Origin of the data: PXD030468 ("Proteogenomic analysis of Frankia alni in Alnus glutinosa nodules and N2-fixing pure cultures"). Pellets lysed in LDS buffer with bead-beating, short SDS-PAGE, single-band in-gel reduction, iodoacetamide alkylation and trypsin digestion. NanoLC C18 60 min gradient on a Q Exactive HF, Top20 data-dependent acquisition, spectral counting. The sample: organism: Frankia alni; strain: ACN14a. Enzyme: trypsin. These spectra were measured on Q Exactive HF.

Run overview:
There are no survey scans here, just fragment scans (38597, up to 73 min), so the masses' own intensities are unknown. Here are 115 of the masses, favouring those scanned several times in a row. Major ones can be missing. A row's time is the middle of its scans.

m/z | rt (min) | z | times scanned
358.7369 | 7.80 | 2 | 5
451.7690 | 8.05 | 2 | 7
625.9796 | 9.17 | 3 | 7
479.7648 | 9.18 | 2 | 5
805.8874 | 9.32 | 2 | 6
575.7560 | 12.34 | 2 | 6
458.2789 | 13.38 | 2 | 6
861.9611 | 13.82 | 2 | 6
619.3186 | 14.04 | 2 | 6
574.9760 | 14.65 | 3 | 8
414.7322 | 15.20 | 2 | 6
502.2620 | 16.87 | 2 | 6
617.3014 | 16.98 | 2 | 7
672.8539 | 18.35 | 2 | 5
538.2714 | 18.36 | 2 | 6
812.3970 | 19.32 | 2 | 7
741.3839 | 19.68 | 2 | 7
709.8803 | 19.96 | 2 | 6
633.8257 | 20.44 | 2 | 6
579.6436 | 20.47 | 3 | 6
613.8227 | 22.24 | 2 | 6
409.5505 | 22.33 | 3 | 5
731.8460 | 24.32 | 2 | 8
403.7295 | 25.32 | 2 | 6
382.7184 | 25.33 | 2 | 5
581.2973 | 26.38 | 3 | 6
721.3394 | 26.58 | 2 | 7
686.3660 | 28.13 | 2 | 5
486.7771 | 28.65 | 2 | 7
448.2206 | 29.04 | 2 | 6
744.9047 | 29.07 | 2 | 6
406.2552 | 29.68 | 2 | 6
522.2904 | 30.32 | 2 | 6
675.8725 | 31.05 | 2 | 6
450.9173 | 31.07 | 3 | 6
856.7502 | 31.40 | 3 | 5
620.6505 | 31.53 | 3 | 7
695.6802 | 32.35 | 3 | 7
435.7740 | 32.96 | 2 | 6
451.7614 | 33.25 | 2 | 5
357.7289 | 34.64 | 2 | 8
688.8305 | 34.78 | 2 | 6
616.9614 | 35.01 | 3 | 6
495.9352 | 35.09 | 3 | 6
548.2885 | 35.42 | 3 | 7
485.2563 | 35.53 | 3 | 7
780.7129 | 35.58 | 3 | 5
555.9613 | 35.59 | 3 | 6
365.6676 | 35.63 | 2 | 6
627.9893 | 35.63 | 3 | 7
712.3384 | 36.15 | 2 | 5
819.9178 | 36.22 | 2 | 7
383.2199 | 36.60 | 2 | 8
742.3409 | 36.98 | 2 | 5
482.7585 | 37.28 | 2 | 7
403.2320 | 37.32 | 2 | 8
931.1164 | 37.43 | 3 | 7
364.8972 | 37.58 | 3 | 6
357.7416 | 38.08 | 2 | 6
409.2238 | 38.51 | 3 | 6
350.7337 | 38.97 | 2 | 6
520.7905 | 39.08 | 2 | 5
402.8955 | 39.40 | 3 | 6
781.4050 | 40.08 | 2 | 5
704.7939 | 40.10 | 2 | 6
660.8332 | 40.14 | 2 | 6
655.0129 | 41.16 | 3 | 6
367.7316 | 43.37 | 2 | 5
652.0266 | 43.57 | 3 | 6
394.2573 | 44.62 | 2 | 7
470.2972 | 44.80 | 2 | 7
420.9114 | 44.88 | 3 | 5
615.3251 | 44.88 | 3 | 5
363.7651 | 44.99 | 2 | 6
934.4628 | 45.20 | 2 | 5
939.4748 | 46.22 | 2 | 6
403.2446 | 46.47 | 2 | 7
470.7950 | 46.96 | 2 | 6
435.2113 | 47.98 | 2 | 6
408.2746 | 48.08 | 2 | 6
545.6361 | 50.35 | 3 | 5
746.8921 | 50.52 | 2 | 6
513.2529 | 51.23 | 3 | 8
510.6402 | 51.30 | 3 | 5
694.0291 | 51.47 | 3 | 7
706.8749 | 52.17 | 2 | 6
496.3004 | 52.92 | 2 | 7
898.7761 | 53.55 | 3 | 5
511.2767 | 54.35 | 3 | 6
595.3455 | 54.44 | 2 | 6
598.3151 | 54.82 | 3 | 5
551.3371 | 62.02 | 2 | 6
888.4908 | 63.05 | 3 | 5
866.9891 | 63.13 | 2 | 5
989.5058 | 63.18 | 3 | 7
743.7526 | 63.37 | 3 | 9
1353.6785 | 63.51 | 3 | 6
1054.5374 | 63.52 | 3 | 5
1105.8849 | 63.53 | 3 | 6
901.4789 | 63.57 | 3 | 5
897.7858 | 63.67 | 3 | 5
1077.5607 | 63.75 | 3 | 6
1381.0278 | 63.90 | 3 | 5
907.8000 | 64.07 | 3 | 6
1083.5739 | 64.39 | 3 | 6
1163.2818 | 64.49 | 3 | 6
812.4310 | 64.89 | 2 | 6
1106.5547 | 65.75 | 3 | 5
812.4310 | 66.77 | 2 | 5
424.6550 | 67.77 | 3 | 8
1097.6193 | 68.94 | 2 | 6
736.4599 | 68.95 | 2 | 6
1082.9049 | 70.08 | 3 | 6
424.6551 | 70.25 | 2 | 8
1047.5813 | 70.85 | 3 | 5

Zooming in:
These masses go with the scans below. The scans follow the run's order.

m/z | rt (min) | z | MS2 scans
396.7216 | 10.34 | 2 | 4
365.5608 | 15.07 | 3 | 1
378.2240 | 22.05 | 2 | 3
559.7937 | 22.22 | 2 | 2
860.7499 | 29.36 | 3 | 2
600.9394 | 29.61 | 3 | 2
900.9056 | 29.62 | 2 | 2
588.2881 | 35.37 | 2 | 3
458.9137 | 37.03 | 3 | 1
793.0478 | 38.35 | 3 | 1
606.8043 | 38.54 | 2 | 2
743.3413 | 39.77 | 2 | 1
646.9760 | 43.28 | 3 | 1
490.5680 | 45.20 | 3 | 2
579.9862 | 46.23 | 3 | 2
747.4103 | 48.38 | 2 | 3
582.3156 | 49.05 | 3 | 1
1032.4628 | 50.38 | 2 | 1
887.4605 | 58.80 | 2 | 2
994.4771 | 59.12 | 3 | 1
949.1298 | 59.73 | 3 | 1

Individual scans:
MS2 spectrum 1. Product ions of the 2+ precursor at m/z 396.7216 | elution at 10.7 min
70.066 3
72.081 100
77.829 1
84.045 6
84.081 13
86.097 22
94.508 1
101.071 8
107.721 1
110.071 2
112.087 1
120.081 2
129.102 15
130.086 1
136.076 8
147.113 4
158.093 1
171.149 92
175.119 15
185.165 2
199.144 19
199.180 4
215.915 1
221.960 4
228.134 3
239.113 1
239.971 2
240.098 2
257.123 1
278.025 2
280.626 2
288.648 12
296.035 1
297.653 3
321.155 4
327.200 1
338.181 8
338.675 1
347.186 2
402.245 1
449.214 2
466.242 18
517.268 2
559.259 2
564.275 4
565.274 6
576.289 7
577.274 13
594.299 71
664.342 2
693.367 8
Marked peaks: {"y1": 175.119, "y2": 338.181, "y4": 466.242, "y6": 594.299, "y6(2+)": 297.653, "y7": 693.367, "y7(2+)": 347.186, "b2": 199.144, "b4": 327.200, "y1-17": 158.093, "y2-17": 321.155, "y4-17": 449.214, "y6-17": 577.274, "y7-17(2+)": 338.675, "a2": 171.149, "int. VAG": 228.134, "int. AGAG": 257.123, "Imm-V": 72.081, "Imm-R-17": 112.087, "Imm-Y": 136.076}
Suggested sequence: VVAGAGYR
Conf.: 0.65

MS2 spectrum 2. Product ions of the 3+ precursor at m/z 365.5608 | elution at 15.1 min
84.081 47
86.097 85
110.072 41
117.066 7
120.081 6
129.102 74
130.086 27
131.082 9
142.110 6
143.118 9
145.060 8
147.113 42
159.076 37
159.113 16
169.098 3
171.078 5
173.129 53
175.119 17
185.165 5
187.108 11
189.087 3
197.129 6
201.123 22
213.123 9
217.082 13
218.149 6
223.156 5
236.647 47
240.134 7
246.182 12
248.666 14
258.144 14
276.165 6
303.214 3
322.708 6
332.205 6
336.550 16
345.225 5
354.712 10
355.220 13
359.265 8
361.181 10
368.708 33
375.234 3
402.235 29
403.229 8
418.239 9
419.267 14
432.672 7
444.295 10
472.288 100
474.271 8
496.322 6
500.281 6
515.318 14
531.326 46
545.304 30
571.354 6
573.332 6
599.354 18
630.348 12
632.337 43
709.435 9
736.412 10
Marked peaks: {"y1": 147.113, "y2": 246.182, "y3": 359.265, "y4": 496.322, "y4(2+)": 248.666, "y7": 709.435, "y7(2+)": 355.220, "y8(2+)": 419.267, "y10(3+)": 336.550, "b2": 145.060, "b3": 258.144, "b6": 500.281, "b7": 599.354, "b8": 736.412, "b8(2+)": 368.708, "y1-18": 129.102, "y1-17": 130.086, "b3-18": 240.134, "a2": 117.066, "a6": 472.288, "a7": 571.354, "Imm-K-17": 84.081, "Imm-L/I": 86.097, "Imm-H": 110.072}
Suggested sequence: SGLKGGVHIVK
Conf.: 0.99

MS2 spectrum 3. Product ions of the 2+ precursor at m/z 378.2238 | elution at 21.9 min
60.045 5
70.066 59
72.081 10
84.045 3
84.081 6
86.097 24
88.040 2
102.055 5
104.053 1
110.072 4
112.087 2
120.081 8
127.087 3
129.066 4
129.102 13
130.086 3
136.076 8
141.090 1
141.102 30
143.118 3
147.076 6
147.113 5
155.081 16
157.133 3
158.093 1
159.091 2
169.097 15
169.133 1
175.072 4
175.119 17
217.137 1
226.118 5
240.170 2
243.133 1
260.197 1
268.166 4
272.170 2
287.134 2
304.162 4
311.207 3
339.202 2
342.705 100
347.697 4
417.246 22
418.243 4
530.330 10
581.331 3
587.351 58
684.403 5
Marked peaks: {"y1": 175.119, "y2": 304.162, "y3": 417.246, "y4": 530.330, "y5": 587.351, "y6": 684.403, "y6(2+)": 342.705, "b2": 169.097, "b3": 226.118, "b4": 339.202, "b6": 581.331, "y1-17": 158.093, "y2-17": 287.134, "a2": 141.102, "a4": 311.207, "int. PG-28": 127.087, "int. PG": 155.081, "int. LE": 243.133, "int. PGI": 268.166, "Imm-P": 70.066, "Imm-E-18": 84.045, "Imm-L/I": 86.097, "Imm-E": 102.055, "Imm-R-17": 112.087}
Suggested sequence: APGILER
Conf.: 0.50
Also possible: APGIIER (0.50)
Leucine and isoleucine cannot be told apart here.

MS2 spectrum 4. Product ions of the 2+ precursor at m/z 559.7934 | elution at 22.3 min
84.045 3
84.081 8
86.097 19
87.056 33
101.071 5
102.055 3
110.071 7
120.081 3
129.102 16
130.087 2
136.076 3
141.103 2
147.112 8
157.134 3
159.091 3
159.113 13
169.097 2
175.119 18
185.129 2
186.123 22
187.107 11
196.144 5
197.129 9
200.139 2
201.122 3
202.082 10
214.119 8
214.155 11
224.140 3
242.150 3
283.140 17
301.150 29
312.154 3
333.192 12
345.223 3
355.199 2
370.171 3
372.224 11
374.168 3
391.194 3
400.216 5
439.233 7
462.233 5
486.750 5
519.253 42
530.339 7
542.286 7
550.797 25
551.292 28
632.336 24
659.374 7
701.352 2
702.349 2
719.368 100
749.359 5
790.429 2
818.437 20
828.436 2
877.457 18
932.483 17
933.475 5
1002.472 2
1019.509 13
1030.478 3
Marked peaks: {"y1": 175.119, "y3": 391.194, "y4": 462.233, "y5": 519.253, "y6": 632.336, "y7": 719.368, "y8": 818.437, "y9": 932.483, "y10": 1019.509, "b2": 187.107, "b3": 301.150, "b4": 400.216, "y3-17": 374.168, "y7-18": 701.352, "y7-17": 702.349, "b2-18": 169.097, "b3-18": 283.140, "a2": 159.113, "a4": 372.224, "int. NV-28": 186.123, "int. SL": 201.122, "int. SN": 202.082, "int. NV": 214.119, "int. LGA": 242.150, "Imm-L/I": 86.097, "Imm-N": 87.056}
Suggested sequence: VSNVSLGATDR
Conf.: 0.99

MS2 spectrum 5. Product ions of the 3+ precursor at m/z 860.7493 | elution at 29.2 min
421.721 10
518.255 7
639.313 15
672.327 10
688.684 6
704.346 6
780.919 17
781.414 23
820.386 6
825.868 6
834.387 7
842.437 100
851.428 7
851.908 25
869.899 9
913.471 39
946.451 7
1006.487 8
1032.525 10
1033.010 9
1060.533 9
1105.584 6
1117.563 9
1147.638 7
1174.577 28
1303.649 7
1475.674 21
Marked peaks: {"y4": 518.255, "y7": 842.437, "y7(2+)": 421.721, "y8": 913.471, "y9": 1060.533, "y10": 1117.563, "y11": 1174.577, "y12": 1303.649, "y14": 1475.674, "b9": 1006.487, "b10": 1105.584, "b12(2+)": 639.313, "b16(2+)": 834.387, "b17(2+)": 869.899, "b16-17(2+)": 825.868}
Suggested sequence: KKYGQDATNVGDEGGFAPNIQENK
Conf.: 0.90

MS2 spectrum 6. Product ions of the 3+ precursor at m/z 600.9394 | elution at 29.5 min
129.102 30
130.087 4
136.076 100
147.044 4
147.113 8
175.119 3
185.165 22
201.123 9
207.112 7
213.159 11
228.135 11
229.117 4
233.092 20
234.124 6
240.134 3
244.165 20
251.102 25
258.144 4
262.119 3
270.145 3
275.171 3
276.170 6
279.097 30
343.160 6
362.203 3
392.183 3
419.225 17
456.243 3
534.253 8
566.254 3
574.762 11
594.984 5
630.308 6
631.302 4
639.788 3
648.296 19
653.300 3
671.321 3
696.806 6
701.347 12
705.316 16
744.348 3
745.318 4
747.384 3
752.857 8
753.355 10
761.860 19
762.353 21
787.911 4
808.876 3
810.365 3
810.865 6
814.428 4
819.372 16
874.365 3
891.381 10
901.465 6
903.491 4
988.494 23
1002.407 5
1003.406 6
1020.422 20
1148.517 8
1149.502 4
Marked peaks: {"y1": 147.113, "y2": 275.171, "y3": 362.203, "y4": 419.225, "y5": 534.253, "y6": 648.296, "y8": 891.381, "y9": 1020.422, "y10": 1148.517, "y10(2+)": 574.762, "y12(2+)": 705.316, "y13(2+)": 761.860, "y14(2+)": 819.372, "b2": 279.097, "b3": 392.183, "y1-18": 129.102, "y1-17": 130.087, "y2-17": 258.144, "y7-17": 745.318, "y9-18": 1002.407, "y10-17(2+)": 566.254, "y11-17(2+)": 639.788, "y12-17(2+)": 696.806, "y13-18(2+)": 752.857, "y14-18(2+)": 810.365, "y14-17(2+)": 810.865, "a2": 251.102, "int. DL-28": 201.123, "int. LN": 228.135, "int. DL": 229.117, "int. NF-28": 234.124, "int. NF": 262.119, "int. FK": 276.170, "int. DLN": 343.160, "Imm-Y": 136.076, "y13-18(2+) isotope": 753.355, "y9-18 isotope": 1003.406}
Suggested sequence: YDLNFKEENNDGSQK
Conf.: 0.99

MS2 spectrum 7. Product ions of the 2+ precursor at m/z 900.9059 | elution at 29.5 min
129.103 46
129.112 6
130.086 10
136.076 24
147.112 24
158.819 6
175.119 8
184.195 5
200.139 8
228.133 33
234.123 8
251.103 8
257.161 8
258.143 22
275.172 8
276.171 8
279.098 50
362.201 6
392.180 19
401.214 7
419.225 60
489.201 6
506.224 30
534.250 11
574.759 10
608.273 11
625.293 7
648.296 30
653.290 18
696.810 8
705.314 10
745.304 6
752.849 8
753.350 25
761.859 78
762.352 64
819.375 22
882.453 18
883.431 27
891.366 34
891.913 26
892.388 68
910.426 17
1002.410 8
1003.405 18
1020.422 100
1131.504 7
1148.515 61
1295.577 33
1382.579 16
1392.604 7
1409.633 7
Same neutral mass as scan 6, at another charge and at about the same time. Shared peaks include that scan's y6, y8, y9, y10, y10(2+), y12(2+), y13(2+) and y14(2+).
Marked peaks: {"y1": 147.112, "y2": 275.172, "y3": 362.201, "y4": 419.225, "y5": 534.250, "y6": 648.296, "y7": 762.352, "y8": 891.366, "y9": 1020.422, "y10": 1148.515, "y10(2+)": 574.759, "y11": 1295.577, "y12": 1409.633, "y12(2+)": 705.314, "y13(2+)": 761.859, "y14(2+)": 819.375, "b2": 279.098, "b3": 392.180, "b4": 506.224, "b5": 653.290, "b7": 910.426, "b11": 1382.579, "y1-18": 129.103, "y1-17": 130.086, "y2-18": 257.161, "y2-17": 258.143, "y4-18": 401.214, "y7-17": 745.304, "y9-18": 1002.410, "y9-17": 1003.405, "y10-17": 1131.504, "y12-17": 1392.604, "y12-17(2+)": 696.810, "y13-18(2+)": 752.849, "y13-17(2+)": 753.350, "b4-17": 489.201, "a2": 251.103, "a5": 625.293, "p-18(2+)": 891.913, "p-17(2+)": 892.388, "int. LN-28": 200.139, "int. LN": 228.133, "int. FK": 276.171, "Imm-Y": 136.076}
Suggested sequence: YDLNFKEENNDGSQK
Conf.: 0.99

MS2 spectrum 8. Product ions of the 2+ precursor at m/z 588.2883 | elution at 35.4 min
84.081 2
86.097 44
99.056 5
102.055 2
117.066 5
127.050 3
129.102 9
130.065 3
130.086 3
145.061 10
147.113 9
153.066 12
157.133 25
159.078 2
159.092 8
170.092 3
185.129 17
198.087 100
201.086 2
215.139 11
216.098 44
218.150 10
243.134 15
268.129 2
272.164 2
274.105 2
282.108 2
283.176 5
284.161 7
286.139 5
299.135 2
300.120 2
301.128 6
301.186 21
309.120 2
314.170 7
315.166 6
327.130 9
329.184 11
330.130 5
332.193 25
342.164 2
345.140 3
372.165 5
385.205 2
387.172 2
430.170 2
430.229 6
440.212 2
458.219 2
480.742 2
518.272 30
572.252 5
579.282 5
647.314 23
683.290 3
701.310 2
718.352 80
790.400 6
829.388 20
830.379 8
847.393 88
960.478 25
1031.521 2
Marked peaks: none made
Suggested sequence: no confident match

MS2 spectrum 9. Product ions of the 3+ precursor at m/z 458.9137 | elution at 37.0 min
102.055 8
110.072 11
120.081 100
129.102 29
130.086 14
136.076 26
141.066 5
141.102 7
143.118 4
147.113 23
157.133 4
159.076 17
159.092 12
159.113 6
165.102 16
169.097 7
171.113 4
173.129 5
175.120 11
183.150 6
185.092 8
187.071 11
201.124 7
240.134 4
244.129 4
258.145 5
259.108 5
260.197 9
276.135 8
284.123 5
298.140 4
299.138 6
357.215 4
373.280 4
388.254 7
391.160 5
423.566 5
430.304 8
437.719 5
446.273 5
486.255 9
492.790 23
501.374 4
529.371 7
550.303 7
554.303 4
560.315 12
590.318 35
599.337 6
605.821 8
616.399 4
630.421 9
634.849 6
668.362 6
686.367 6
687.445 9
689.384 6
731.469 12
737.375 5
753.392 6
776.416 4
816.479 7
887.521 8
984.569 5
Marked peaks: {"y1": 147.113, "y2": 260.197, "y3": 373.280, "y4": 501.374, "y5": 616.399, "y6": 687.445, "y7": 816.479, "y8": 887.521, "y9": 984.569, "y9(2+)": 492.790, "y10(2+)": 550.303, "b2": 276.135, "b3": 391.160, "y1-18": 129.102, "y1-17": 130.086, "b2-17": 259.108, "int. DPA": 284.123, "int. PAE": 298.140, "int. DKL": 357.215, "Imm-E": 102.055, "Imm-F": 120.081}
Suggested sequence: FQDPAEADKLLK
Conf.: 0.99

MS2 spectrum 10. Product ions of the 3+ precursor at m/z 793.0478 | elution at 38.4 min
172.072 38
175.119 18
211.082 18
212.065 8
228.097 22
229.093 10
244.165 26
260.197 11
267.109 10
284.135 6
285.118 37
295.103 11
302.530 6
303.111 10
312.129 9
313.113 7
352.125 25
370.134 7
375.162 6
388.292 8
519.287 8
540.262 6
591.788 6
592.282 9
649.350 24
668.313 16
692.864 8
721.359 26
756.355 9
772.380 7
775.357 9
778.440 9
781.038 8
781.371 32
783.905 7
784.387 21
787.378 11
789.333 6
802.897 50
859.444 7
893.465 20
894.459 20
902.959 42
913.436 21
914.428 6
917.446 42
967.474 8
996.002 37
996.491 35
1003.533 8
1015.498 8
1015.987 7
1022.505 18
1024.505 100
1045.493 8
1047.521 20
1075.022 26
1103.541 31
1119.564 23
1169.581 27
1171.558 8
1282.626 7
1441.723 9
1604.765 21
Marked peaks: {"y2": 260.197, "y3": 388.292, "y6": 778.440, "y7": 893.465, "y8": 1022.505, "y9": 1169.581, "y10(2+)": 649.350, "y11(2+)": 692.864, "y12": 1441.723, "y12(2+)": 721.359, "y13": 1604.765, "y13(2+)": 802.897, "y14(2+)": 859.444, "y15(2+)": 902.959, "y16(2+)": 967.474, "y17(2+)": 996.002, "y18(2+)": 1024.505, "y19(2+)": 1075.022, "y20(2+)": 1103.541, "b2": 172.072, "b3": 229.093, "y15-17(2+)": 894.459, "y18-18(2+)": 1015.498, "y18-17(2+)": 1015.987, "b3-18": 211.082, "b3-17": 212.065, "b4-18": 312.129, "b4-17": 313.113, "b5-17": 370.134, "p-17(3+)": 787.378}
Suggested sequence: GNGTGGESIYGSKFEDENFKLK
Conf.: 0.99

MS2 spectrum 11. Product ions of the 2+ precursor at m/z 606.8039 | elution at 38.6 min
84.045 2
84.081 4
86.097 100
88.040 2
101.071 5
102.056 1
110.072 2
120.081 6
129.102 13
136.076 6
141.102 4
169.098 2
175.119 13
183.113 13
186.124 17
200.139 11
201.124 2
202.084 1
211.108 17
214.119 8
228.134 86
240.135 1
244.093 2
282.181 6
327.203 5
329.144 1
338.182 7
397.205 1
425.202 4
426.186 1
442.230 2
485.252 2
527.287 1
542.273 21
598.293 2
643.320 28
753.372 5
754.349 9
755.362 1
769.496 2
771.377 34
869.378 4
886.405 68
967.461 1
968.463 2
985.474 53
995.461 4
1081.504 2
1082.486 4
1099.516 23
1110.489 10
Marked peaks: {"y1": 175.119, "y2": 338.182, "y3": 485.252, "y4": 542.273, "y5": 643.320, "y6": 771.377, "y7": 886.405, "y8": 985.474, "y9": 1099.516, "b2": 228.134, "b3": 327.203, "b4": 442.230, "y6-18": 753.372, "y6-17": 754.349, "y7-17": 869.378, "y8-18": 967.461, "y9-18": 1081.504, "y9-17": 1082.486, "b2-17": 211.108, "b4-17": 425.202, "a2": 200.139, "p-17(2+)": 598.293, "int. NV-28": 186.124, "int. NV": 214.119, "int. DQ": 244.093, "int. NVD": 329.144, "Imm-Q-17": 84.045, "Imm-L/I": 86.097, "Imm-D": 88.040, "Imm-Q": 101.071, "Imm-F": 120.081, "Imm-Y": 136.076}
Suggested sequence: LNVDQTGFYR
Conf.: 0.99

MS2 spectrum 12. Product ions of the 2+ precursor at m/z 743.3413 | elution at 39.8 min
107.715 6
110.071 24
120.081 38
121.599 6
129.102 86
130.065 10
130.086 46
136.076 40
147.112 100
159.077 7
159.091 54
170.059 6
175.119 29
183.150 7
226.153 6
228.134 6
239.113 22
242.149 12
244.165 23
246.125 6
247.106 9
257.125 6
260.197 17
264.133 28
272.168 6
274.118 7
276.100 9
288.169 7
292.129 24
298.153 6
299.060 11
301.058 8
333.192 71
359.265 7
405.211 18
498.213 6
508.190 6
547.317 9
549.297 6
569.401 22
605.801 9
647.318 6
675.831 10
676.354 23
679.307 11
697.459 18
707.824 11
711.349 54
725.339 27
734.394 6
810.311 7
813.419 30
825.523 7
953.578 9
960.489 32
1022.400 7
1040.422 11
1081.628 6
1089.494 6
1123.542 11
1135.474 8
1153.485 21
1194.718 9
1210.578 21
Marked peaks: {"y1": 147.112, "y2": 333.192, "y4": 547.317, "y5": 676.354, "y6": 813.419, "y7": 960.489, "y8": 1123.542, "y9": 1210.578, "y9(2+)": 605.801, "y10(2+)": 679.307, "y11(2+)": 707.824, "b3": 276.100, "b7": 810.311, "b9": 1040.422, "b10": 1153.485, "y1-18": 129.102, "y1-17": 130.086, "b5-18": 508.190, "b9-18": 1022.400, "b10-64": 1089.494, "b10-18": 1135.474, "Imm-H": 110.071, "Imm-F": 120.081, "Imm-Y": 136.076, "Imm-W": 159.091}
Suggested sequence: AGM[+15.9949]SYFHETIWK
Conf.: 0.90

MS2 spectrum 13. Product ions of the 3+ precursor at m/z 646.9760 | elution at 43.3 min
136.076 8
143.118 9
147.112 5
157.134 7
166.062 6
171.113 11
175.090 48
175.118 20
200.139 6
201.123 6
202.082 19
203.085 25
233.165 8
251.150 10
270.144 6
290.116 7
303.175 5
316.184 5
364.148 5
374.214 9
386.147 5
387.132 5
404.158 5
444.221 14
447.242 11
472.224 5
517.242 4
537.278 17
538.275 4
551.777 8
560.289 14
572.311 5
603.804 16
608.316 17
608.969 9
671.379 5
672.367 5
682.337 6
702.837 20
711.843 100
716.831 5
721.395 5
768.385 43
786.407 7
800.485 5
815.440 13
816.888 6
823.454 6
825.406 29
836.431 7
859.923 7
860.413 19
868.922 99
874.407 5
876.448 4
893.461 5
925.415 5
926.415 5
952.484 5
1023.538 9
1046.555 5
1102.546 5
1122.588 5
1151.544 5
Marked peaks: {"y1": 175.118, "y7(2+)": 447.242, "y9(2+)": 560.289, "y10(2+)": 603.804, "y12(2+)": 711.843, "y13(2+)": 768.385, "y14(2+)": 825.406, "y15(2+)": 868.922, "b2": 203.085, "b3": 290.116, "b4": 404.158, "b5": 517.242, "y5-17": 672.367, "y7-17": 876.448, "y9-17": 1102.546, "y9-17(2+)": 551.777, "y12-18(2+)": 702.837, "y14-17(2+)": 816.888, "y15-18(2+)": 859.923, "y15-17(2+)": 860.413, "b4-18": 386.147, "b4-17": 387.132, "a2": 175.090, "int. SN": 202.082}
Suggested sequence: AMSNIESSPEGFNMLRR
Conf.: 0.99

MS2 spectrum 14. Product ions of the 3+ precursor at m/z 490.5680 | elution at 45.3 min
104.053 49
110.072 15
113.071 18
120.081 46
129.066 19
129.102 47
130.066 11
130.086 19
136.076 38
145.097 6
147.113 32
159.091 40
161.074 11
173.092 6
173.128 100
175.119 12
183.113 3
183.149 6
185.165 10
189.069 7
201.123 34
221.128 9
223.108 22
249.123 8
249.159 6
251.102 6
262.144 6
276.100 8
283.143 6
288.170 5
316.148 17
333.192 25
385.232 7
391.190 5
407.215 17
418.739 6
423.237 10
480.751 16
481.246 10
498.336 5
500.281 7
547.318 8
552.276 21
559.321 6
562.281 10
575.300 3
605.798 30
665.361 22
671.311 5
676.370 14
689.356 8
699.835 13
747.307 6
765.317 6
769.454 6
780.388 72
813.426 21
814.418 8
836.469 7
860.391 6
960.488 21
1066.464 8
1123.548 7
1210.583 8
Compared with scan 12, this peptide measures about 15.99 Da lighter. The peaks in common include that scan's y2, y4, y5, y6, y7, y8, y9 and y9(2+). Moved by the same mass, divided by the ion's charge: that scan's y10(2+) to 671.311, y11(2+) to 699.835.
Marked peaks: {"y1": 147.113, "y2": 333.192, "y4": 547.318, "y5": 676.370, "y6": 813.426, "y6(2+)": 407.215, "y7": 960.488, "y7(2+)": 480.751, "y8": 1123.548, "y8(2+)": 562.281, "y9": 1210.583, "y9(2+)": 605.798, "y10(2+)": 671.311, "y11(2+)": 699.835, "b2": 129.066, "y1-18": 129.102, "y1-17": 130.086, "int. GM-28": 161.074, "int. GM": 189.069, "int. SY-28": 223.108, "int. SY": 251.102, "int. GMS": 276.100, "Imm-M": 104.053, "Imm-H": 110.072, "Imm-F": 120.081, "Imm-Y": 136.076, "Imm-W": 159.091}
Suggested sequence: AGMSYFHETIWK
Conf.: 0.99

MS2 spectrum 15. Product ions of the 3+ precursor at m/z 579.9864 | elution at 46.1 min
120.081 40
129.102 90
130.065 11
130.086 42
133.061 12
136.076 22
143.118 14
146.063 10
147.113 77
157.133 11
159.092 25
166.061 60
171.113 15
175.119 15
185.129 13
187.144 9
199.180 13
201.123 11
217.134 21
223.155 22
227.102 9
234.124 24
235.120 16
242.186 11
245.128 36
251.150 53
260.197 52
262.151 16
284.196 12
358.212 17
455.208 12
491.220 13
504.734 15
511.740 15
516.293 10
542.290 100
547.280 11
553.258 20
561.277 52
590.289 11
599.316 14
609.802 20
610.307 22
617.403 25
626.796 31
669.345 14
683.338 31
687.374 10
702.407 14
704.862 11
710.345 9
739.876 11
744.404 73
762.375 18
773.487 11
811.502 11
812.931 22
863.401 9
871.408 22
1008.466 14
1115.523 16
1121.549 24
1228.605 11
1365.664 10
Marked peaks: {"y1": 147.113, "y2": 260.197, "y3(2+)": 187.144, "y5": 617.403, "y7": 773.487, "y11(2+)": 687.374, "y12(2+)": 744.404, "y13(2+)": 812.931, "y13(3+)": 542.290, "b2": 251.150, "b8(2+)": 511.740, "b9": 1121.549, "b9(2+)": 561.277, "b10(2+)": 609.802, "b11": 1365.664, "b11(2+)": 683.338, "b12(2+)": 739.876, "y1-18": 129.102, "y1-17": 130.086, "y2-18": 242.186, "a2": 223.155, "int. PF-28": 217.134, "int. PF": 245.128, "int. PFI": 358.212, "Imm-F": 120.081, "Imm-W": 159.092, "b10(2+) isotope": 610.307}
Suggested sequence: IHNERWEGVPFILK
Conf.: 0.99

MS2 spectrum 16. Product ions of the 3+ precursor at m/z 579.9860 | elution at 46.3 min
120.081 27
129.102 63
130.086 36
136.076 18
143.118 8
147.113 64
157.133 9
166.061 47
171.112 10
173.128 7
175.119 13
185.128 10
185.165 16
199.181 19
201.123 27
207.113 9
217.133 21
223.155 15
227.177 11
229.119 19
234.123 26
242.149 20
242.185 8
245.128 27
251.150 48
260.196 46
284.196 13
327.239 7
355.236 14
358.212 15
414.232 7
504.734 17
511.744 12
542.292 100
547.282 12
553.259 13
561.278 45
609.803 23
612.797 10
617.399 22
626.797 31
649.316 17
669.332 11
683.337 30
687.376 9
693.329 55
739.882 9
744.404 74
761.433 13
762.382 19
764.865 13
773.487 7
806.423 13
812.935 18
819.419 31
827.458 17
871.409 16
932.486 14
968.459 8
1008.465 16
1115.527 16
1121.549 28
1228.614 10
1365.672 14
The same precursor as scan 15 and at about the same time. Shared peaks include that scan's y1, y2, y5, y7, y11(2+), y12(2+), y13(2+) and y13(3+).
Marked peaks: {"y1": 147.113, "y2": 260.196, "y5": 617.399, "y7": 773.487, "y11(2+)": 687.376, "y12(2+)": 744.404, "y13(2+)": 812.935, "y13(3+)": 542.292, "b2": 251.150, "b8(2+)": 511.744, "b9": 1121.549, "b9(2+)": 561.278, "b10(2+)": 609.803, "b11": 1365.672, "b11(2+)": 683.337, "b12(2+)": 739.882, "y1-18": 129.102, "y1-17": 130.086, "y2-18": 242.185, "a2": 223.155, "int. PFI": 358.212, "Imm-F": 120.081}
Suggested sequence: IHNERWEGVPFILK
Conf.: 0.99

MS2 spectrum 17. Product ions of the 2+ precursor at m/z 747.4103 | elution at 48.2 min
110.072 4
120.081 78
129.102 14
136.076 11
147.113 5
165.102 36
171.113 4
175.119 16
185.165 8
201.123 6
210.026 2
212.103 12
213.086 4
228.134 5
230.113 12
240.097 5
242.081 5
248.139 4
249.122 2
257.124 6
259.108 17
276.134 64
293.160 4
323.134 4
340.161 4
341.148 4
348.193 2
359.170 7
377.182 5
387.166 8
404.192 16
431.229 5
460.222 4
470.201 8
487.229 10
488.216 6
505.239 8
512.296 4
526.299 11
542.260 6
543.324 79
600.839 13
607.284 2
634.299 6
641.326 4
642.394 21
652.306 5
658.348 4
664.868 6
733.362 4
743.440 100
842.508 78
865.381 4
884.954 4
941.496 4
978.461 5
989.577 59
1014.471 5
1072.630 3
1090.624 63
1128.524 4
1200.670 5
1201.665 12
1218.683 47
Marked peaks: none made
Suggested sequence: no reliable match

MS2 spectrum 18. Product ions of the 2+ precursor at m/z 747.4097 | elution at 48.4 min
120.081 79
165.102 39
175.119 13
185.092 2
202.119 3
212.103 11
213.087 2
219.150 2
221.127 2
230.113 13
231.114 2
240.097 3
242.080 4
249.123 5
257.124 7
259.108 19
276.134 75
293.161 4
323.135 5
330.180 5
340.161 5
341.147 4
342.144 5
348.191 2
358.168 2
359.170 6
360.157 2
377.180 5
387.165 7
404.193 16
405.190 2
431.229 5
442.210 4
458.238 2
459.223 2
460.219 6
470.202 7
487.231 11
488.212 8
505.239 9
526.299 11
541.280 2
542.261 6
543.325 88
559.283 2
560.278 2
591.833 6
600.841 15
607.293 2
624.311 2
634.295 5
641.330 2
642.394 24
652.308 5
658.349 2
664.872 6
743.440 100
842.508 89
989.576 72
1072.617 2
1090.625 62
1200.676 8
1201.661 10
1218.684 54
Marked peaks: none made
Suggested sequence: unassigned

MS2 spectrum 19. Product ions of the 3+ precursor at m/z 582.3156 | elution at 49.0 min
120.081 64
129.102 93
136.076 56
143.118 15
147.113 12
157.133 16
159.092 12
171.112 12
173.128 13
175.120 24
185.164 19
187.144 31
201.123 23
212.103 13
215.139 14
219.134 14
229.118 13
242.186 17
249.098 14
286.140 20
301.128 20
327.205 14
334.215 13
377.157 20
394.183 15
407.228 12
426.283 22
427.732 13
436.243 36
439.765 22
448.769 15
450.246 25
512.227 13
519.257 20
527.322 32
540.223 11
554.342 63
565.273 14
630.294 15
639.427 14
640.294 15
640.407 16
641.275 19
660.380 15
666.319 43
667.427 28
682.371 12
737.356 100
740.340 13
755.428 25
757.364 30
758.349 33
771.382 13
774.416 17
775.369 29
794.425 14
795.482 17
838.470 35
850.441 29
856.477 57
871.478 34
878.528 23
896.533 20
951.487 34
Marked peaks: {"y2": 219.134, "y4": 519.257, "y6": 775.369, "b2": 242.186, "b5": 527.322, "b6": 640.407, "b7": 755.428, "b8": 856.477, "y2-18": 201.123, "y5-17": 630.294, "y6-18": 757.364, "y6-17": 758.349, "b8-18": 838.470, "int. GLD": 286.140, "int. QQH": 394.183, "Imm-Y": 136.076}
Suggested sequence: LKGLDIDTIQQHYTV via the M+1 peak
Conf.: 0.99

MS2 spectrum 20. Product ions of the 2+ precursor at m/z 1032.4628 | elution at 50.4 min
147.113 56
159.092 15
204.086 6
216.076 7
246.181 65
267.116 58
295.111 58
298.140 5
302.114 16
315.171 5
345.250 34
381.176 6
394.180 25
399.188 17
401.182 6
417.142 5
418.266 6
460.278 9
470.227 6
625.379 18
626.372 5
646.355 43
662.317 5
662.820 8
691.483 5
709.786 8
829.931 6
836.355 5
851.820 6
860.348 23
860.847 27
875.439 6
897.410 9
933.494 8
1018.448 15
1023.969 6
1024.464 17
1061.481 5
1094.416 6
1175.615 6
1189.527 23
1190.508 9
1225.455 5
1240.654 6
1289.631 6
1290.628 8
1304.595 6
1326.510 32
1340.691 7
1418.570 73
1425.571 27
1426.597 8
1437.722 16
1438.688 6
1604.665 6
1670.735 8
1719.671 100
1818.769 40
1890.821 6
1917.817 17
Marked peaks: {"y1": 147.113, "y2": 246.181, "y3": 345.250, "y4": 460.278, "y5": 646.355, "y7": 875.439, "y10(2+)": 662.317, "y11": 1438.688, "y13": 1670.735, "b2": 295.111, "b3": 394.180, "b7": 897.410, "b11": 1418.570, "b11(2+)": 709.786, "b12": 1604.665, "b13": 1719.671, "b13(2+)": 860.348, "b14": 1818.769, "b15": 1917.817, "b13-17(2+)": 851.820, "a2": 267.116, "p-17(2+)": 1023.969, "int. DW": 302.114, "int. WDV": 401.182, "int. DWD": 417.142, "Imm-W": 159.092, "b13(2+) isotope": 860.847}
Suggested sequence: MYVTMDRYENDWDVVK
Conf.: 0.99

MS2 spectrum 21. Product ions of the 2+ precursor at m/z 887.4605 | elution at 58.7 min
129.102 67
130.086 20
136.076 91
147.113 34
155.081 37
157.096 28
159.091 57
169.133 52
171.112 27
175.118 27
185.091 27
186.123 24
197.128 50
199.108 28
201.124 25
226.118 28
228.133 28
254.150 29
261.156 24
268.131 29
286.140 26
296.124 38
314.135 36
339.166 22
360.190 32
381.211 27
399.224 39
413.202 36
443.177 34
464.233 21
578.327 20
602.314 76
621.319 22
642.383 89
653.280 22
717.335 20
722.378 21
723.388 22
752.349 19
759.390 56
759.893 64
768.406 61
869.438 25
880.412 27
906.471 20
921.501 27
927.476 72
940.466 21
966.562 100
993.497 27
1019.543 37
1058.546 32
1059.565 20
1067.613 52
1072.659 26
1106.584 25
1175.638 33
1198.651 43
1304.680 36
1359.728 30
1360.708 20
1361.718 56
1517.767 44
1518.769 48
Marked peaks: none made
Suggested sequence: no peptide assigned

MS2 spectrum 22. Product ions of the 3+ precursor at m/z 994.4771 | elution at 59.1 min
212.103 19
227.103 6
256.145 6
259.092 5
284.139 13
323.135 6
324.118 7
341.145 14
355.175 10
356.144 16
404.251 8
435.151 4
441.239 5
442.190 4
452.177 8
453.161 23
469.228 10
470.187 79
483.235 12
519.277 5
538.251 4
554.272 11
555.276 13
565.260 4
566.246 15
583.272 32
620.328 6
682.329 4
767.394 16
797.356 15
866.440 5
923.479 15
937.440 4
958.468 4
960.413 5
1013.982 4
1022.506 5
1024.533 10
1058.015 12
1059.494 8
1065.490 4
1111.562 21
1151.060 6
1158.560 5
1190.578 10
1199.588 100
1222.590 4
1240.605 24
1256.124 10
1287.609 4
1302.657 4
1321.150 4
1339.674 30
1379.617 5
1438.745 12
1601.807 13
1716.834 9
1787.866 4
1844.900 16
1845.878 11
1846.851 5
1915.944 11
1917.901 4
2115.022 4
Marked peaks: {"y3": 404.251, "y4": 519.277, "y5": 620.328, "y6": 767.394, "y8": 923.479, "y9": 1024.533, "y10": 1111.562, "y11": 1240.605, "y12": 1339.674, "y13": 1438.745, "y14": 1601.807, "y21(2+)": 1158.560, "b2": 212.103, "y11-18": 1222.590, "int. PWA": 355.175}
Suggested sequence: NPDEIPWAEAGAEYVVESTGVFTDKEK
Conf.: 0.95

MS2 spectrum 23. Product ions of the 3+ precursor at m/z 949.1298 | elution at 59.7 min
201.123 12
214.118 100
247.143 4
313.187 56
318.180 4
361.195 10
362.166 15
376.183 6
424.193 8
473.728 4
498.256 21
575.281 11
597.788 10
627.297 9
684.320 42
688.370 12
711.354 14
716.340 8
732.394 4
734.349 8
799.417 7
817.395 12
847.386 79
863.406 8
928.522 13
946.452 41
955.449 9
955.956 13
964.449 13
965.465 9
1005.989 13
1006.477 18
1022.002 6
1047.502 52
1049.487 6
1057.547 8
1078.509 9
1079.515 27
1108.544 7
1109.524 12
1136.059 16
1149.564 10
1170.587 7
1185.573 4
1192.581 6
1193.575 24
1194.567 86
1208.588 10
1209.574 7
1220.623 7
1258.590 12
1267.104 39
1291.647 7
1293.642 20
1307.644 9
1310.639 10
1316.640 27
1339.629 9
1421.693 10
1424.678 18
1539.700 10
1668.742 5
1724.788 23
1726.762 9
Marked peaks: {"y2": 361.195, "y3": 498.256, "y4": 627.297, "y5": 684.320, "y6": 847.386, "y6(2+)": 424.193, "y7": 946.452, "y7(2+)": 473.728, "y8": 1047.502, "y9": 1194.567, "y9(2+)": 597.788, "y10": 1293.642, "y11": 1424.678, "y12": 1539.700, "y14": 1724.788, "y16(2+)": 955.449, "y17(2+)": 1005.989, "y18(2+)": 1079.515, "y19(2+)": 1136.059, "y20(2+)": 1193.575, "y21(2+)": 1267.104, "y22(2+)": 1316.640, "b2": 214.118, "b3": 313.187, "b5": 575.281, "b6": 688.370, "b13": 1421.693, "b13(2+)": 711.354, "y21-17(2+)": 1258.590, "y22-18(2+)": 1307.644, "b15-18(2+)": 817.395, "int. TV": 201.123, "int. VF": 247.143, "int. FDI": 376.183, "y16(2+) isotope": 955.956}
Suggested sequence: NVVFDIFTGKGQDMVFTVYGEHWR
Conf.: 0.99

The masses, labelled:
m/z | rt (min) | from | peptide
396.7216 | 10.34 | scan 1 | VVAGAGYR (uncertain)
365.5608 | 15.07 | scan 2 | SGLKGGVHIVK
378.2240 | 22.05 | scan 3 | APGILER (I or L uncertain)
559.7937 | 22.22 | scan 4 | VSNVSLGATDR
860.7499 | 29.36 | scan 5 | KKYGQDATNVGDEGGFAPNIQENK
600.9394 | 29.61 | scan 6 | YDLNFKEENNDGSQK
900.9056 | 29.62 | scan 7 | YDLNFKEENNDGSQK
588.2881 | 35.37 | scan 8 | not assigned
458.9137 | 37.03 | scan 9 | FQDPAEADKLLK
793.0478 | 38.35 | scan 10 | GNGTGGESIYGSKFEDENFKLK
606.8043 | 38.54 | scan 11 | LNVDQTGFYR
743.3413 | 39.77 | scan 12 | AGM[+15.9949]SYFHETIWK
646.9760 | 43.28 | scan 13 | AMSNIESSPEGFNMLRR
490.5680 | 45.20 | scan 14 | AGMSYFHETIWK
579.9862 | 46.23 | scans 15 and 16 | IHNERWEGVPFILK
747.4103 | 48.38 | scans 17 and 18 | not assigned
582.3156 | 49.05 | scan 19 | LKGLDIDTIQQHYTV via the M+1 peak
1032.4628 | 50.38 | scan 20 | MYVTMDRYENDWDVVK
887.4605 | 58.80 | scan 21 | not assigned
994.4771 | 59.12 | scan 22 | NPDEIPWAEAGAEYVVESTGVFTDKEK
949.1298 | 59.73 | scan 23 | NVVFDIFTGKGQDMVFTVYGEHWR